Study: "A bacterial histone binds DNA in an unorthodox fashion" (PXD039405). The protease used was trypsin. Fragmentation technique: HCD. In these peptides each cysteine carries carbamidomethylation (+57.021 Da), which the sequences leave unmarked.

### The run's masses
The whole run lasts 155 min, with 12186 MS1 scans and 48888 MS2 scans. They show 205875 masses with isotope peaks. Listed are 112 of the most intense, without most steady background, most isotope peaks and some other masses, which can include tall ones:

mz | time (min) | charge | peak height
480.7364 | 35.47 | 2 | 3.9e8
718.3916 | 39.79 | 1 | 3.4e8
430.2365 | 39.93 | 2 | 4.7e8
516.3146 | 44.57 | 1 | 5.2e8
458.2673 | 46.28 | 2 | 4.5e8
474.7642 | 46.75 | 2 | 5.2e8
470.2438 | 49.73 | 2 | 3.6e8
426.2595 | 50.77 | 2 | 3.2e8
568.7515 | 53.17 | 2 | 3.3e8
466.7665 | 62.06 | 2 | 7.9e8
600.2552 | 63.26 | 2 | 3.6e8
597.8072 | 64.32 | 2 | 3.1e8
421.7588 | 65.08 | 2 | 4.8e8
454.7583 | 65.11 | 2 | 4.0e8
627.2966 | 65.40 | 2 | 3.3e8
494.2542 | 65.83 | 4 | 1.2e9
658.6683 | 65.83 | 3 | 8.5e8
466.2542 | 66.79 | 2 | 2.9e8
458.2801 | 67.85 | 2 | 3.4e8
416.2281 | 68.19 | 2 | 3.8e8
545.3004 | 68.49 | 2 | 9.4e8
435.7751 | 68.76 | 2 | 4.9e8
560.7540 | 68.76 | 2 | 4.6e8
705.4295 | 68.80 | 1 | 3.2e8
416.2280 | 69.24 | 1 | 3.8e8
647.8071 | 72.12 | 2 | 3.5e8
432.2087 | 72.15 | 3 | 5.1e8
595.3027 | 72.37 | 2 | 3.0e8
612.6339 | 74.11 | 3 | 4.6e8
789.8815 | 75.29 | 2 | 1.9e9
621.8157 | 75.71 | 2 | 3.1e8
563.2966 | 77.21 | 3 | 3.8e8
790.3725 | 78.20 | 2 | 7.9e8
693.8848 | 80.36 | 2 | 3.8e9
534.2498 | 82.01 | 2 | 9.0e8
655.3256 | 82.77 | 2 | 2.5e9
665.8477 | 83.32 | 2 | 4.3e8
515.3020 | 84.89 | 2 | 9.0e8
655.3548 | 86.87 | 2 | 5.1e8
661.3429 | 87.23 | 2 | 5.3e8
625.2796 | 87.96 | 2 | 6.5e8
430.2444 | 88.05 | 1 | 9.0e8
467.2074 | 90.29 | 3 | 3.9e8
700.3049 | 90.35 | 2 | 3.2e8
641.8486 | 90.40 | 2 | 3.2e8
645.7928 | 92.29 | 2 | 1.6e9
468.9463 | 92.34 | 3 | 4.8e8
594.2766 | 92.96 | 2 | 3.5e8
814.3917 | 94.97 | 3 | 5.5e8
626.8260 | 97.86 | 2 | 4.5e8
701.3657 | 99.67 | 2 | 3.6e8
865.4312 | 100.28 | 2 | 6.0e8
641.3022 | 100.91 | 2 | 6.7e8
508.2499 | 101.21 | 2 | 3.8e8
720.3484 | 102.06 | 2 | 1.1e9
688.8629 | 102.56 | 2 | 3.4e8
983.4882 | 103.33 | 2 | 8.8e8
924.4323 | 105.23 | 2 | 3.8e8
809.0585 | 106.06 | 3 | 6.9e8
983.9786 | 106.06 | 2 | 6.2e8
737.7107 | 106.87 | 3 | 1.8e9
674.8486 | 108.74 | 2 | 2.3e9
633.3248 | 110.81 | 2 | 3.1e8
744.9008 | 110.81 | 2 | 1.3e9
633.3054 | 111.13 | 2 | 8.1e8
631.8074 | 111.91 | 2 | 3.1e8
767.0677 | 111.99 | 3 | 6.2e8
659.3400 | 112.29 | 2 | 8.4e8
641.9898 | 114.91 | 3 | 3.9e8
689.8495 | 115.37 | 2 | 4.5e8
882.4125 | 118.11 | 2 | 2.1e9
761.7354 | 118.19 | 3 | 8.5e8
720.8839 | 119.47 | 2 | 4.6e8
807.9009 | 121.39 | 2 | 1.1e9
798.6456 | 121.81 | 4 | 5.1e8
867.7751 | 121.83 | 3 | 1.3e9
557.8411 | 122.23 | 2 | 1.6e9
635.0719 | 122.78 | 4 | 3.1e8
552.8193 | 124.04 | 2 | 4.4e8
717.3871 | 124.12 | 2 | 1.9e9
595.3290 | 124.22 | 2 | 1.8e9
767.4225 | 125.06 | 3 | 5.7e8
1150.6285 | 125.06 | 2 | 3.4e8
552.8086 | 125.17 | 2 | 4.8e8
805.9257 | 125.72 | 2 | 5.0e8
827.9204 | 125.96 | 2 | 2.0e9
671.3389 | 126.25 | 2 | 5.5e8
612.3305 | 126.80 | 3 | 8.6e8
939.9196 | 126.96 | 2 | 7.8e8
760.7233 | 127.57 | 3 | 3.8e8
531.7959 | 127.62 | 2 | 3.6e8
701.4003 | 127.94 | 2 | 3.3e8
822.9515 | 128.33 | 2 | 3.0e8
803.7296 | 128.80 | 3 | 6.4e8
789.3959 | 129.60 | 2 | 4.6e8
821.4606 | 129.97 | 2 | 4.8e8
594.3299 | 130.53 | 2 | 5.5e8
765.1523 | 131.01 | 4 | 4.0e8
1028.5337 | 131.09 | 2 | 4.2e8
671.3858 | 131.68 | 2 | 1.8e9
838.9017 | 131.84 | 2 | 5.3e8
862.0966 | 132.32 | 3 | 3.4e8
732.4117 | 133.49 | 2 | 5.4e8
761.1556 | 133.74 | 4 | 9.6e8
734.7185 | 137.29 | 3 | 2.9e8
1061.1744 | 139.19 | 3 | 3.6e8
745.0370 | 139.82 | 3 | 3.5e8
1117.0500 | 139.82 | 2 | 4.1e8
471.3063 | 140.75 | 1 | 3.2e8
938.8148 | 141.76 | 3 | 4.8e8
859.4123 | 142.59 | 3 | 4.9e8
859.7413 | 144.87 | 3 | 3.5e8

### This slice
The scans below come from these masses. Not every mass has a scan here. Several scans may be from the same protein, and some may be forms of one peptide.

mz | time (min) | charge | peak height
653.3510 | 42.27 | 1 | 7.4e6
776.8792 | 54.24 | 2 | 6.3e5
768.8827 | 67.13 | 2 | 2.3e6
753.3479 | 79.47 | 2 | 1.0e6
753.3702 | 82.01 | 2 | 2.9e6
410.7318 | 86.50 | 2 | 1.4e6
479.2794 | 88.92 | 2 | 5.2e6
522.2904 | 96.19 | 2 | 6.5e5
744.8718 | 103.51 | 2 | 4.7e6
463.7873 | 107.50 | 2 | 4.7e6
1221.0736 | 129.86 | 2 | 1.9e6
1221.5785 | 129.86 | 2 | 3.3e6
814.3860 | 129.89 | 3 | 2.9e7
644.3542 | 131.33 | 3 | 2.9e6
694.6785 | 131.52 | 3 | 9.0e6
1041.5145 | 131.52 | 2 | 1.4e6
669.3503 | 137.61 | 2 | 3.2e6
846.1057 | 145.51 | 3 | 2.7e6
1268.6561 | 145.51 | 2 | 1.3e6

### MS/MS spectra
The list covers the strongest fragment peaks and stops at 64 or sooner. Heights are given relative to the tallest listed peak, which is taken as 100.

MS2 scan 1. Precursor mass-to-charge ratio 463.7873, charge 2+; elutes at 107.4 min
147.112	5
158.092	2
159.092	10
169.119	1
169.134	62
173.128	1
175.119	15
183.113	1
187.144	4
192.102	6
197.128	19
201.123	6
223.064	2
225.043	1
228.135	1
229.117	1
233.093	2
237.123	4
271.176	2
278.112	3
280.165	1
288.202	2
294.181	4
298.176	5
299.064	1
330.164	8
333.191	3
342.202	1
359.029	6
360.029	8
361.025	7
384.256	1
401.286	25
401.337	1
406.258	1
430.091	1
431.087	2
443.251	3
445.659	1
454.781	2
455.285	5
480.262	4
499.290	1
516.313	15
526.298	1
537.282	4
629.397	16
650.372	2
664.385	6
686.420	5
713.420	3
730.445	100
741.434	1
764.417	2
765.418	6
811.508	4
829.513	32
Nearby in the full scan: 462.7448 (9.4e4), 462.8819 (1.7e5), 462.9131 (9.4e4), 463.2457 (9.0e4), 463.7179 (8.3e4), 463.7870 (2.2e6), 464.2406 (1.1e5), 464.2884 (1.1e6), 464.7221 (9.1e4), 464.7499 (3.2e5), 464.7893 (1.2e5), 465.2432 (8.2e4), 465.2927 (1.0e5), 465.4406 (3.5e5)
Ion assignments:
| m/z | ion |
|---|---|
| 158.092 | y1-NH3 |
| 169.134 | a2 |
| 173.128 | int(VT-CO) |
| 175.119 | y1 |
| 183.113 | int(VT-H2O) |
| 197.128 | b2 |
| 201.123 | int(VT) |
| 229.117 | int(LD) |
| 271.176 | y2-NH3 |
| 280.165 | b3-H2O |
| 288.202 | y2 |
| 298.176 | b3 |
| 330.164 | int(TLD) |
| 342.202 | int(LDL) |
| 384.256 | y3-NH3 |
| 401.286 | y3 |
| 406.258 | y7-H2O²⁺ |
| 443.251 | int(TLDL) |
| 454.781 | precursor-H2O²⁺ |
| 455.285 | int(LDLL) |
| 499.290 | y4-NH3 |
| 516.313 | y4 |
| 629.397 | y5 |
| 713.420 | y6-NH3 |
| 730.445 | y6 |
| 811.508 | y7-H2O |
| 829.513 | y7 |
Peptide: PVTLDLLR
Confidence in the match: near certain, 99%

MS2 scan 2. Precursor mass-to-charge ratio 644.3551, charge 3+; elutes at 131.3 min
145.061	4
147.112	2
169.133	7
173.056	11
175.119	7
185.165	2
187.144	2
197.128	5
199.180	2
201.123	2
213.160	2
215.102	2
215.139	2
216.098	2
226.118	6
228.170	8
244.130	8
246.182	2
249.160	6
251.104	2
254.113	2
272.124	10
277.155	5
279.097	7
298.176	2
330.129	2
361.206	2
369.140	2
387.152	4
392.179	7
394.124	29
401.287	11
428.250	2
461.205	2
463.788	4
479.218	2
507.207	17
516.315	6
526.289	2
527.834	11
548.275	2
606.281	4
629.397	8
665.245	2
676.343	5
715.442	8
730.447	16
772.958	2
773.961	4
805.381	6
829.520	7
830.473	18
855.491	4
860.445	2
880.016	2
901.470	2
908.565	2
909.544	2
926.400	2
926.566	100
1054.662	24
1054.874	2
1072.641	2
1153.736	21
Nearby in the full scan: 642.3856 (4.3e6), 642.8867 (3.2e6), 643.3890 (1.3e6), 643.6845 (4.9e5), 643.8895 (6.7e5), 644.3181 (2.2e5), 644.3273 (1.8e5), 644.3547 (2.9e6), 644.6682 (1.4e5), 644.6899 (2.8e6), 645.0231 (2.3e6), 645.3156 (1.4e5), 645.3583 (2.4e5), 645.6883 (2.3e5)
Compared with scan 1, this peptide measures about 1004.48 Da heavier. The peaks in common include scan 1's y1, y3, y4, y5, y6 and y7.
Ion assignments:
| m/z | ion |
|---|---|
| 145.061 | a2 |
| 169.133 | int(PV-CO) |
| 173.056 | b2 |
| 175.119 | y1 |
| 185.165 | int(IV-CO) |
| 187.144 | int(TL-CO) |
| 197.128 | int(PV) |
| 201.123 | int(VT) |
| 213.160 | int(IV) |
| 215.102 | int(VD) |
| 215.139 | int(TL) |
| 228.170 | int(VK) |
| 244.130 | a3 |
| 249.160 | int(YI-CO) |
| 251.104 | int(DY-CO) |
| 254.113 | b3-H2O |
| 272.124 | b3 |
| 277.155 | int(YI) |
| 279.097 | int(DY) |
| 298.176 | int(PVT) |
| 330.129 | int(VDD) |
| 369.140 | b4-H2O |
| 387.152 | b4 |
| 392.179 | int(DYI) |
| 394.124 | int(DDY) |
| 401.287 | y3 |
| 463.788 | y8²⁺ |
| 507.207 | int(DDYI) |
| 516.315 | y4 |
| 526.289 | int(PVTLD) |
| 527.834 | y9²⁺ |
| 629.397 | y5 |
| 665.245 | b6 |
| 715.442 | y12²⁺ |
| 730.447 | y6 |
| 772.958 | y13²⁺ |
| 829.520 | y7 |
| 830.473 | y14²⁺ |
| 880.016 | y15²⁺ |
| 908.565 | y8-H2O |
| 909.544 | y8-NH3 |
| 926.566 | y8 |
| 1054.662 | y9 |
| 1153.736 | y10 |
Peptide: DGVDDYIVKPVTLDLLR
Confidence in the match: near certain, 99%

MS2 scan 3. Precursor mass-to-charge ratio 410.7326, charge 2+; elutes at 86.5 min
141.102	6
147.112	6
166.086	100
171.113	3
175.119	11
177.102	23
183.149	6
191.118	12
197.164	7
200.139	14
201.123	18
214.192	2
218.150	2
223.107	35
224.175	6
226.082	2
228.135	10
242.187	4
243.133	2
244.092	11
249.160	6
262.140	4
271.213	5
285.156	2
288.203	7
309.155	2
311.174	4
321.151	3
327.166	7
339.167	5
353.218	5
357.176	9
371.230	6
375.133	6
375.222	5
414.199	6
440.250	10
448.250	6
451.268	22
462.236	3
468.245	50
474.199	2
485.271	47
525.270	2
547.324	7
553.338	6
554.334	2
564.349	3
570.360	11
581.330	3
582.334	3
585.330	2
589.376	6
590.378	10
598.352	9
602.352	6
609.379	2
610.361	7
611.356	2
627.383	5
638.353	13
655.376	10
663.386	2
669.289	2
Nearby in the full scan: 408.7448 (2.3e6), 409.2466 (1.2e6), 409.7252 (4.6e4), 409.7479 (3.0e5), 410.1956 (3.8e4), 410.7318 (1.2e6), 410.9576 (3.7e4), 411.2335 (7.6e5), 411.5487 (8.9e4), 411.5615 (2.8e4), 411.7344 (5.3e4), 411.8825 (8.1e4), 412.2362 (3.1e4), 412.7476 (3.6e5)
Ion assignments:
| m/z | ion |
|---|---|
| 166.086 | y1 |
| 171.113 | int(LG) |
| 200.139 | int(NL-CO) |
| 214.192 | a2 |
| 223.107 | y2 |
| 224.175 | b2-H2O |
| 226.082 | int(EN-H2O) |
| 228.135 | int(NL) |
| 242.187 | b2 |
| 243.133 | int(IE) |
| 244.092 | int(EN) |
| 285.156 | int(NLG) |
| 339.167 | int(IEN-H2O) |
| 353.218 | b3-H2O |
| 357.176 | int(IEN) |
| 371.230 | b3 |
| 414.199 | int(ENLG) |
| 468.245 | b4-NH3 |
| 485.271 | b4 |
| 570.360 | a5 |
| 581.330 | b5-NH3 |
| 598.352 | b5 |
| 627.383 | a6 |
| 638.353 | b6-NH3 |
| 655.376 | b6 |
Peptide: KIENLGF
Confidence in the match: near certain, 99%

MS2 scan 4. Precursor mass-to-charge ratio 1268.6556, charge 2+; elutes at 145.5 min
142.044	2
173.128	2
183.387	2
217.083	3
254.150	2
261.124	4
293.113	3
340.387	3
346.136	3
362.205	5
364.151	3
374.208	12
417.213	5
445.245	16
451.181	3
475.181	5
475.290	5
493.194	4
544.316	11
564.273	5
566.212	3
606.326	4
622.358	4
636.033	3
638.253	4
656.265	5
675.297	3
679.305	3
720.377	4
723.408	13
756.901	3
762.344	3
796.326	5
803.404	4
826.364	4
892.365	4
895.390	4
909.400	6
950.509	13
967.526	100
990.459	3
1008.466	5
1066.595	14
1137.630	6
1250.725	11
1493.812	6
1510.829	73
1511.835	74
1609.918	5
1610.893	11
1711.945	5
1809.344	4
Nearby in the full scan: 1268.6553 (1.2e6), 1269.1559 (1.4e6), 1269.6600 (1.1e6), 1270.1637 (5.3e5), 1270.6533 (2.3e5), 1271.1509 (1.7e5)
Ion assignments:
| m/z | ion |
|---|---|
| 217.083 | int(DT) |
| 261.124 | int(PY) |
| 293.113 | int(EY) |
| 346.136 | b3-H2O |
| 362.205 | y3 |
| 364.151 | b3 |
| 374.208 | int(PYL) |
| 445.245 | int(PYLA) |
| 451.181 | int(TEYG) |
| 475.181 | b4-H2O |
| 475.290 | y4 |
| 493.194 | b4 |
| 544.316 | int(PYLAV) |
| 622.358 | y5 |
| 638.253 | b5-H2O |
| 656.265 | b5 |
| 720.377 | int(PFTFLN) |
| 723.408 | y6 |
| 826.364 | b7 |
| 909.400 | b8-H2O |
| 950.509 | y8-NH3 |
| 967.526 | y8 |
| 1008.466 | b9-H2O |
| 1066.595 | y9 |
| 1137.630 | y10 |
| 1250.725 | y11 |
| 1493.812 | y13-NH3 |
| 1510.829 | y13 |
| 1511.835 | y13 isotope |
| 1609.918 | y14 |
Peptide: FDTEYGLTVPYLAVPFTFLNTK
Confidence in the match: near certain, 99%

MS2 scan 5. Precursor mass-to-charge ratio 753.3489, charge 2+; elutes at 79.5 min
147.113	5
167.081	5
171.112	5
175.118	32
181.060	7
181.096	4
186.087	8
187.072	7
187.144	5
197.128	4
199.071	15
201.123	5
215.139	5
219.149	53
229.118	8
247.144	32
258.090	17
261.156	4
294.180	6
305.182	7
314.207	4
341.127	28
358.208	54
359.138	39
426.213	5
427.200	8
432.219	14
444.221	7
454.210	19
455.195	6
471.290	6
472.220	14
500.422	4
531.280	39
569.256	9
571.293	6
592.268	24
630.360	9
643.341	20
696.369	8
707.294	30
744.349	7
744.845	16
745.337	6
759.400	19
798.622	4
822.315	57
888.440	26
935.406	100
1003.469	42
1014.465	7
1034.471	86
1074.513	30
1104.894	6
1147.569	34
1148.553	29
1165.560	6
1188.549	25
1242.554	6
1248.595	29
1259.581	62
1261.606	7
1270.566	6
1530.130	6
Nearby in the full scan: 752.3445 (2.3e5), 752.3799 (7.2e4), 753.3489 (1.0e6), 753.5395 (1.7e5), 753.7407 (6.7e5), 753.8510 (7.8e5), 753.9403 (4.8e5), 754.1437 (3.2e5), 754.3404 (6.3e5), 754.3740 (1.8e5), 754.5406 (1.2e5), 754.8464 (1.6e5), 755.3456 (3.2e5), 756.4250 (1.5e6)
Ion assignments:
| m/z | ion |
|---|---|
| 175.118 | y1 |
| 187.144 | int(TL-CO) |
| 197.128 | int(TL-H2O) |
| 201.123 | int(ID-CO) |
| 215.139 | int(TL) |
| 229.118 | int(ID) |
| 258.090 | b2 |
| 314.207 | int(TLV) |
| 341.127 | b3-H2O |
| 359.138 | b3 |
| 454.210 | b4-H2O |
| 472.220 | b4 |
| 571.293 | b5 |
| 592.268 | y5 |
| 707.294 | y6 |
| 744.349 | precursor-H2O²⁺ |
| 822.315 | y7 |
| 935.406 | y8 |
| 1034.471 | y9 |
| 1147.569 | y10 |
| 1248.595 | y11 |
Peptide: CPTLVIDDNSTDR
Confidence in the match: near certain, 99%

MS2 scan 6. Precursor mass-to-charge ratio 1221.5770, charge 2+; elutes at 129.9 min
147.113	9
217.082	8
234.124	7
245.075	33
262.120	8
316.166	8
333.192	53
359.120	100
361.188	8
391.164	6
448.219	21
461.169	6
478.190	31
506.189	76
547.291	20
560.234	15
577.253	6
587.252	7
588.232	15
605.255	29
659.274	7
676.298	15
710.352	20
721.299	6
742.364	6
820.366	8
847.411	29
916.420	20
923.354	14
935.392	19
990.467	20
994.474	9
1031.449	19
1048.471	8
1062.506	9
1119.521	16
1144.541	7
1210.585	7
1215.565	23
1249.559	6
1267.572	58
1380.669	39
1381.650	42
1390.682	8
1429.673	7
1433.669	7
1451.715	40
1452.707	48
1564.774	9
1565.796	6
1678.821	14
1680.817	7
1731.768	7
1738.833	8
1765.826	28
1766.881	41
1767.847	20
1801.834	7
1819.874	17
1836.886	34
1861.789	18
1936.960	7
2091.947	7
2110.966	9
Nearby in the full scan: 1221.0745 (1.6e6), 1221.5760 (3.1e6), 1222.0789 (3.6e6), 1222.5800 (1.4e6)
Ion assignments:
| m/z | ion |
|---|---|
| 147.113 | y1 |
| 217.082 | a2 |
| 234.124 | int(NF-CO) |
| 245.075 | b2 |
| 262.120 | int(NF) |
| 316.166 | y2-NH3 |
| 333.192 | y2 |
| 359.120 | b3 |
| 361.188 | int(NFV) |
| 391.164 | int(ENF) |
| 448.219 | y3 |
| 478.190 | a4 |
| 506.189 | b4 |
| 547.291 | y4 |
| 587.252 | b5-H2O |
| 588.232 | b5-NH3 |
| 605.255 | b5 |
| 659.274 | b6-NH3 |
| 676.298 | b6 |
| 710.352 | y5 |
| 847.411 | y6 |
| 990.467 | b9 |
| 994.474 | y7 |
| 1249.559 | y10-H2O |
| 1267.572 | y10 |
| 1380.669 | y11 |
| 1429.673 | b14-H2O |
| 1433.669 | y12-H2O |
| 1451.715 | y12 |
| 1452.707 | y12 isotope |
| 1564.774 | y13 |
| 1678.821 | y14 |
| 1731.768 | b16 |
| 1765.826 | y15 |
| 1819.874 | y16-NH3 |
| 1836.886 | y16 |
| 2091.947 | b19-NH3 |
Peptide: DENFVASNLALGSEFHYVDWK via the M+1 peak
Confidence in the match: near certain, 99%

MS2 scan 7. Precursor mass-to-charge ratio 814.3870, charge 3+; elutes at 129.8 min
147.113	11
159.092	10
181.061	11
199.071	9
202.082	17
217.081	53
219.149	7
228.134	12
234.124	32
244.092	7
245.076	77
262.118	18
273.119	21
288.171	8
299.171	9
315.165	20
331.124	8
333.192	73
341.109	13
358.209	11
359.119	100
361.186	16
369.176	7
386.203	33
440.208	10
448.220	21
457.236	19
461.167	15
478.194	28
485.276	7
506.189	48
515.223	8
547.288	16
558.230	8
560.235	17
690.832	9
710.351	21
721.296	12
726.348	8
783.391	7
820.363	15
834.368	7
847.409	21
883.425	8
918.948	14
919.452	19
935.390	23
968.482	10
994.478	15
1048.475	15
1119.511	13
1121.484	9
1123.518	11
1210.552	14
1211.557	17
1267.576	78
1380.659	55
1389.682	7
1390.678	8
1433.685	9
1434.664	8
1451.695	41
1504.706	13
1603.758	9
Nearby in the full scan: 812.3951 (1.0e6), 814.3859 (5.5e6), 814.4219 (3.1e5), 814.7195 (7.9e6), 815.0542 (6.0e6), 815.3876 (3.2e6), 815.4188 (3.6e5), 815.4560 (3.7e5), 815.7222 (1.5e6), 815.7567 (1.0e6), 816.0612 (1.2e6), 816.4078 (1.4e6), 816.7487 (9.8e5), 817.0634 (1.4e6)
Ion assignments:
| m/z | ion |
|---|---|
| 147.113 | y1 |
| 159.092 | imm(W) |
| 202.082 | int(SN) |
| 217.081 | a2 |
| 228.134 | int(NL) |
| 234.124 | int(NF-CO) |
| 244.092 | int(EN) |
| 245.076 | b2 |
| 262.118 | int(NF) |
| 273.119 | int(ASN) |
| 299.171 | int(NLA) |
| 315.165 | int(SNL) |
| 331.124 | a3 |
| 333.192 | y2 |
| 341.109 | b3-H2O |
| 359.119 | b3 |
| 361.186 | int(NFV) |
| 386.203 | int(ASNL) |
| 448.220 | y3 |
| 478.194 | a4 |
| 506.189 | b4 |
| 515.223 | int(HYVD) |
| 547.288 | y4 |
| 690.832 | y11²⁺ |
| 710.351 | y5 |
| 726.348 | y12²⁺ |
| 847.409 | y6 |
| 883.425 | y15²⁺ |
| 918.948 | y16²⁺ |
| 919.452 | y16²⁺ isotope |
| 968.482 | y17²⁺ |
| 994.478 | y7 |
| 1123.518 | y8 |
| 1210.552 | y9 |
| 1211.557 | y9 isotope |
| 1267.576 | y10 |
| 1380.659 | y11 |
| 1433.685 | y12-H2O |
| 1434.664 | y12-NH3 |
| 1451.695 | y12 |
Peptide: DENFVASNLALGSEFHYVDWK
Confidence in the match: near certain, 99%

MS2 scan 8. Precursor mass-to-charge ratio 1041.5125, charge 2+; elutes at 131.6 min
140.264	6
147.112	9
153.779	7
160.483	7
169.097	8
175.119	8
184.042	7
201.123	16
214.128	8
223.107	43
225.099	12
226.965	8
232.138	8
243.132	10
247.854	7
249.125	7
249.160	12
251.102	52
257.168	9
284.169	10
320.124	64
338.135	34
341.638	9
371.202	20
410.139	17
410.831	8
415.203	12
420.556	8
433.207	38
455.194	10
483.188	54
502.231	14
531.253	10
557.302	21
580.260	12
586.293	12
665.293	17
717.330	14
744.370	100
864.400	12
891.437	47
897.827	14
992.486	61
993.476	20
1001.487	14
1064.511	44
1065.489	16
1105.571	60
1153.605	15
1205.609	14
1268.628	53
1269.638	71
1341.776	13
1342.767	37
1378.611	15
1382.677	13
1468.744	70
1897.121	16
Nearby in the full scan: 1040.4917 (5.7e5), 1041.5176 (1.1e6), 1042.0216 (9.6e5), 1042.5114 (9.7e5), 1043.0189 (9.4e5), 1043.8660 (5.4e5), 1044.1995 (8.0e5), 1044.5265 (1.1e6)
Ion assignments:
| m/z | ion |
|---|---|
| 147.112 | y1 |
| 201.123 | int(IS) |
| 223.107 | a2 |
| 225.099 | int(SH) |
| 249.125 | int(TF) |
| 251.102 | b2 |
| 284.169 | y2 |
| 320.124 | b3-H2O |
| 338.135 | b3 |
| 371.202 | y3 |
| 483.188 | b4-H2O |
| 744.370 | y6 |
| 891.437 | y7 |
| 992.486 | y8 |
| 1105.571 | y9 |
| 1268.628 | y10 |
| 1269.638 | y10 isotope |
| 1468.744 | y12 |
Peptide: SYSYISLYLTFPFESHK
Confidence in the match: near certain, 99%

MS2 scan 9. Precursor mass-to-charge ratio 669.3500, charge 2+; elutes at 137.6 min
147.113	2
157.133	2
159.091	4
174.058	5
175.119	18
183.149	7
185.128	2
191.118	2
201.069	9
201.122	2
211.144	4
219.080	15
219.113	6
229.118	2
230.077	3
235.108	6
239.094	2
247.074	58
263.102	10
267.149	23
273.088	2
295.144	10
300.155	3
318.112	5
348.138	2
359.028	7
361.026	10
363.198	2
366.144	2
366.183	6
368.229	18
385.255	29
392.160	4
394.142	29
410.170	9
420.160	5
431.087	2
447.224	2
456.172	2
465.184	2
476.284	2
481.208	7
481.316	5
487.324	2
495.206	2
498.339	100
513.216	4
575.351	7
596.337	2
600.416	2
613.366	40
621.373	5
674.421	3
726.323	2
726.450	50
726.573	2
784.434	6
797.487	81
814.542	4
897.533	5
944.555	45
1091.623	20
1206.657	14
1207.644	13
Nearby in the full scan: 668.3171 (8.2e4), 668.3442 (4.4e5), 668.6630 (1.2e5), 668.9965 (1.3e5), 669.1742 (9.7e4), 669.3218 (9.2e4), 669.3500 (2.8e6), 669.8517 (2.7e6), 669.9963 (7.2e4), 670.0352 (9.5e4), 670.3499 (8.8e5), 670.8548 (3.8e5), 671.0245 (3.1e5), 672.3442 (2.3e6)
Ion assignments:
| m/z | ion |
|---|---|
| 157.133 | int(AL-CO) |
| 175.119 | y1 |
| 183.149 | int(LP-CO) |
| 185.128 | int(AL) |
| 191.118 | int(FA-CO) |
| 201.122 | int(LD-CO) |
| 211.144 | int(LP) |
| 219.080 | a2 |
| 219.113 | int(FA) |
| 229.118 | int(LD) |
| 235.108 | int(DF-CO) |
| 247.074 | b2 |
| 263.102 | int(DF) |
| 267.149 | int(FF-CO) |
| 295.144 | int(FF) |
| 300.155 | int(ALD) |
| 366.144 | a3 |
| 366.183 | int(FFA) |
| 368.229 | y3-NH3 |
| 385.255 | y3 |
| 394.142 | b3 |
| 410.170 | int(DFF) |
| 447.224 | int(FALD) |
| 481.208 | int(DFFA) |
| 481.316 | y4-NH3 |
| 498.339 | y4 |
| 596.337 | y5-NH3 |
| 613.366 | y5 |
| 726.450 | y6 |
| 797.487 | y7 |
| 944.555 | y8 |
| 1091.623 | y9 |
| 1206.657 | y10 |
Peptide: MDFFALDLPIR
Confidence in the match: near certain, 99%

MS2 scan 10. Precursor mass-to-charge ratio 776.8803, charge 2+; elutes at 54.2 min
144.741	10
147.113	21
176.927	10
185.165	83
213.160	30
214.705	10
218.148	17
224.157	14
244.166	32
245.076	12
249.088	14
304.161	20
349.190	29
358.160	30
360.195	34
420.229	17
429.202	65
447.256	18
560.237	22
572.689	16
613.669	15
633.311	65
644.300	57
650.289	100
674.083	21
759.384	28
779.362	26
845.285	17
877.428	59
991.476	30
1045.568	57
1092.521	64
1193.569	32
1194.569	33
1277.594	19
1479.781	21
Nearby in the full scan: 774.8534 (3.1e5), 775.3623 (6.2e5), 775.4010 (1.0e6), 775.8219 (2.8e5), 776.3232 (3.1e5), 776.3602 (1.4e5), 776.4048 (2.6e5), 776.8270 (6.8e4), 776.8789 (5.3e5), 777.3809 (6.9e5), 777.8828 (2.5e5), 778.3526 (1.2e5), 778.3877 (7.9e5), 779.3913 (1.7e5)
Ion assignments:
| m/z | ion |
|---|---|
| 147.113 | y1 |
| 185.165 | a2 |
| 213.160 | b2 |
| 360.195 | b3 |
| 447.256 | y4 |
| 877.428 | y8 |
| 991.476 | y9 |
| 1092.521 | y10 |
| 1193.569 | y11 |
| 1194.569 | y11 isotope |
Peptide: VIM[Oxidation]TTNVSDENSVK
Confidence in the match: near certain, 99%

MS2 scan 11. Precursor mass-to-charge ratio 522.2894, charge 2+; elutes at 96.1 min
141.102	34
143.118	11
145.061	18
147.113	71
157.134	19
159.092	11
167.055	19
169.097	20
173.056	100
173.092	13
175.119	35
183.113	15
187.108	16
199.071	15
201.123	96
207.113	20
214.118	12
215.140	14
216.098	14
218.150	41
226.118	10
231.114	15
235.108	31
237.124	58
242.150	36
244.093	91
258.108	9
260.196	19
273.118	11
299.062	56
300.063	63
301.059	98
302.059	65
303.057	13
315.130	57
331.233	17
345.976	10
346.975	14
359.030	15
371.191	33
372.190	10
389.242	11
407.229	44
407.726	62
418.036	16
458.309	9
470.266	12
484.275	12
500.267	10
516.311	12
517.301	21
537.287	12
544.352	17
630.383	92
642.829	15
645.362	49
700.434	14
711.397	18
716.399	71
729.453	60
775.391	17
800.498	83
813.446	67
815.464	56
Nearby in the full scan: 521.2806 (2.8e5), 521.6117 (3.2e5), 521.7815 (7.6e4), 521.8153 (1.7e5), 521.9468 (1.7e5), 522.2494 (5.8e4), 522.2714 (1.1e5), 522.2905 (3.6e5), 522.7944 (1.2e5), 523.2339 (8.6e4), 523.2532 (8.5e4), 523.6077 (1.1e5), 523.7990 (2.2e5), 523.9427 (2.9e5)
Ion assignments:
| m/z | ion |
|---|---|
| 145.061 | a2 |
| 147.113 | y1 |
| 173.056 | b2 |
| 216.098 | a3 |
| 242.150 | int(AAV) |
| 244.093 | b3 |
| 260.196 | y2 |
| 315.130 | b4 |
| 371.191 | int(LQE) |
| 389.242 | y3 |
| 484.275 | int(LQEL) |
| 500.267 | y4-NH3 |
| 517.301 | y4 |
| 630.383 | y5 |
| 729.453 | y6 |
| 800.498 | y7 |
Peptide: DGAAVLQELK
Confidence in the match: near certain, 99%

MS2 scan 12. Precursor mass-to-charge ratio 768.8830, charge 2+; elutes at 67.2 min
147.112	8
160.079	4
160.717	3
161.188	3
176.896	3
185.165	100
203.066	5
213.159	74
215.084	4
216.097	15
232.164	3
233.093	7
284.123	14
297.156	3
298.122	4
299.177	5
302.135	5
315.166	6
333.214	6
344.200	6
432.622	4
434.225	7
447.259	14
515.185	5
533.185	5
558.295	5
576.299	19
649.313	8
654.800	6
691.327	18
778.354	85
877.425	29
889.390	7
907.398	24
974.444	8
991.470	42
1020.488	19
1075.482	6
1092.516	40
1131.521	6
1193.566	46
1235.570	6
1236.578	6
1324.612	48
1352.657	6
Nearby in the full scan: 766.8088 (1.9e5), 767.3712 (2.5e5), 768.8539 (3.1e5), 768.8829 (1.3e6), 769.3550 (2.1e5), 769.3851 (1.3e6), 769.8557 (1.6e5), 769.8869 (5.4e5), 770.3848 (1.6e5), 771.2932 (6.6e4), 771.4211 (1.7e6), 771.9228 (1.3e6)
Relative to scan 10, the neutral mass is about 15.99 Da lighter. The peaks in common include that scan's b2, y1, y4, y8, y9, y10 and y11. Shifted by that mass: that scan's b3 to 344.200.
Ion assignments:
| m/z | ion |
|---|---|
| 147.112 | y1 |
| 185.165 | a2 |
| 203.066 | int(SD) |
| 213.159 | b2 |
| 215.084 | int(MT-H2O) |
| 216.097 | int(TN) |
| 233.093 | int(MT) |
| 284.123 | int(VSD-H2O) |
| 297.156 | int(TNV-H2O) |
| 302.135 | int(VSD) |
| 315.166 | int(TNV) |
| 333.214 | y3 |
| 344.200 | b3 |
| 447.259 | y4 |
| 558.295 | y5-H2O |
| 576.299 | y5 |
| 691.327 | y6 |
| 778.354 | y7 |
| 877.425 | y8 |
| 974.444 | y9-NH3 |
| 991.470 | y9 |
| 1075.482 | y10-NH3 |
| 1092.516 | y10 |
| 1193.566 | y11 |
| 1324.612 | y12 |
Peptide: VIMTTNVSDENSVK
Confidence in the match: near certain, 99%

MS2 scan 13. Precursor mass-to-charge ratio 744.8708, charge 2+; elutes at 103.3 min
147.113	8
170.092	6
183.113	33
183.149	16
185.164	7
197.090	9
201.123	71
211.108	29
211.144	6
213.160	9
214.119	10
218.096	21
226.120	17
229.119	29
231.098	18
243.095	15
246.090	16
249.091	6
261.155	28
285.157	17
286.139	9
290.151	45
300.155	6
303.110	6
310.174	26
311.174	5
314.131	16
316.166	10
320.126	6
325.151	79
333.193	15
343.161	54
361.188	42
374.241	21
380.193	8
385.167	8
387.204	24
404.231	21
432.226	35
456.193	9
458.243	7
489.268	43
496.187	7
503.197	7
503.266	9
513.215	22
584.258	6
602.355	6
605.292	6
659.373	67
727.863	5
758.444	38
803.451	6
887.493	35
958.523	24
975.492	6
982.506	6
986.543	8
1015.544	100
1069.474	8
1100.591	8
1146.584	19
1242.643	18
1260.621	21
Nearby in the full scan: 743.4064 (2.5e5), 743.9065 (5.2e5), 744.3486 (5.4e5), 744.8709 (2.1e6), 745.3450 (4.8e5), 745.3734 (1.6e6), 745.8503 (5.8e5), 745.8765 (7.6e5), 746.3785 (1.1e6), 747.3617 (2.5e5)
Ion assignments:
| m/z | ion |
|---|---|
| 147.113 | y1 |
| 201.123 | a2 |
| 211.108 | b2-H2O |
| 214.119 | int(VN) |
| 218.096 | int(NM-CO) |
| 229.119 | b2 |
| 246.090 | int(NM) |
| 261.155 | y2 |
| 286.139 | int(EVG) |
| 300.155 | int(AEV) |
| 303.110 | int(NMG) |
| 325.151 | b3-H2O |
| 343.161 | b3 |
| 374.241 | y3 |
| 456.193 | b4-H2O |
| 489.268 | y4 |
| 513.215 | b5-H2O |
| 584.258 | b6-H2O |
| 602.355 | y5 |
| 659.373 | y6 |
| 758.444 | y7 |
| 887.493 | y8 |
| 958.523 | y9 |
| 1015.544 | y10 |
| 1146.584 | y11 |
| 1260.621 | y12 |
Peptide: EVNMGAEVGIDLNK
Confidence in the match: near certain, 99%

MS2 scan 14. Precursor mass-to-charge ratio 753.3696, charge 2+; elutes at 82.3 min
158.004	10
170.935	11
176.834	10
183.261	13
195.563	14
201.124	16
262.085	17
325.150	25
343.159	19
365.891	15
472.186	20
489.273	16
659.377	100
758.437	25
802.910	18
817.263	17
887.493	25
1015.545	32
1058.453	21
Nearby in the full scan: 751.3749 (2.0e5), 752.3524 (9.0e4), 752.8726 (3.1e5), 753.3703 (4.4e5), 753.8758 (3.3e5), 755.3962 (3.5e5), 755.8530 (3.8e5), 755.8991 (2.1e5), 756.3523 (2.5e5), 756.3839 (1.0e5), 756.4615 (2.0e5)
Ion assignments:
| m/z | ion |
|---|---|
| 201.124 | a2 |
| 262.085 | int(NM[Oxidation]) |
| 325.150 | b3-H2O |
| 343.159 | b3 |
| 472.186 | b4-H2O |
| 489.273 | y4 |
| 659.377 | y6 |
| 758.437 | y7 |
| 887.493 | y8 |
| 1015.545 | y10 |
Peptide: EVNM[Oxidation]GAEVGIDLNK via the M+1 peak
Confidence in the match: very likely, 90%

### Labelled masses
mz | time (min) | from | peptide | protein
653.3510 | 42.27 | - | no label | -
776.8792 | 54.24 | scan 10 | VIM[Oxidation]TTNVSDENSVK | Response regulator (A0A1Z3N4T7)
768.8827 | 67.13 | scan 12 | VIMTTNVSDENSVK | Response regulator (A0A1Z3N4T7)
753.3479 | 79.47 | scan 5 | CPTLVIDDNSTDR | Response regulator (A0A1Z3N4T7)
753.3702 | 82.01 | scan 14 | EVNM[Oxidation]GAEVGIDLNK via the M+1 peak | Transporter (Q6MM98)
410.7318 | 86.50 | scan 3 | KIENLGF | Response regulator (A0A1Z3N4T7)
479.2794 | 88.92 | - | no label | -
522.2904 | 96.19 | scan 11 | DGAAVLQELK | Response regulator (A0A1Z3N4T7)
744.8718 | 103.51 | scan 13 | EVNMGAEVGIDLNK | Transporter (Q6MM98)
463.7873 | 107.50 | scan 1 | PVTLDLLR | Response regulator (A0A1Z3N4T7)
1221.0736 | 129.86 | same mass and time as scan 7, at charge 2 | DENFVASNLALGSEFHYVDWK | Transporter (Q6MM98)
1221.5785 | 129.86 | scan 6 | DENFVASNLALGSEFHYVDWK via the M+1 peak | Transporter (Q6MM98)
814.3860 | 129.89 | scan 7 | DENFVASNLALGSEFHYVDWK | Transporter (Q6MM98)
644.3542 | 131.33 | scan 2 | DGVDDYIVKPVTLDLLR | Response regulator (A0A1Z3N4T7)
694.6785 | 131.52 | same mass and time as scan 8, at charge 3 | SYSYISLYLTFPFESHK | Transporter (Q6MM98)
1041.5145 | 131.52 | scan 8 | SYSYISLYLTFPFESHK | Transporter (Q6MM98)
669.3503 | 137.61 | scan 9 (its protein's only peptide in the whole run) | MDFFALDLPIR | Putative phosphatidate cytidiltransferase (Q6MJ89) (rests on one peptide)
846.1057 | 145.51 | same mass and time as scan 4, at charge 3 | FDTEYGLTVPYLAVPFTFLNTK | Transporter (Q6MM98)
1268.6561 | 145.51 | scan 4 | FDTEYGLTVPYLAVPFTFLNTK | Transporter (Q6MM98)

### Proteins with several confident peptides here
- Scans 1, 2, 3, 5, 10, 11 and 12: 6 peptides of Response regulator (B9G79_02310, A0A1Z3N4T7). These scans cover residues 8-20, 71-80, 90-103, 108-124 and 126-132 of its 132 residues.
- Scans 4, 6, 7, 8, 13 and 14: 4 peptides of Transporter (Bd1738, Q6MM98). These scans cover residues 127-200 of its 204 residues.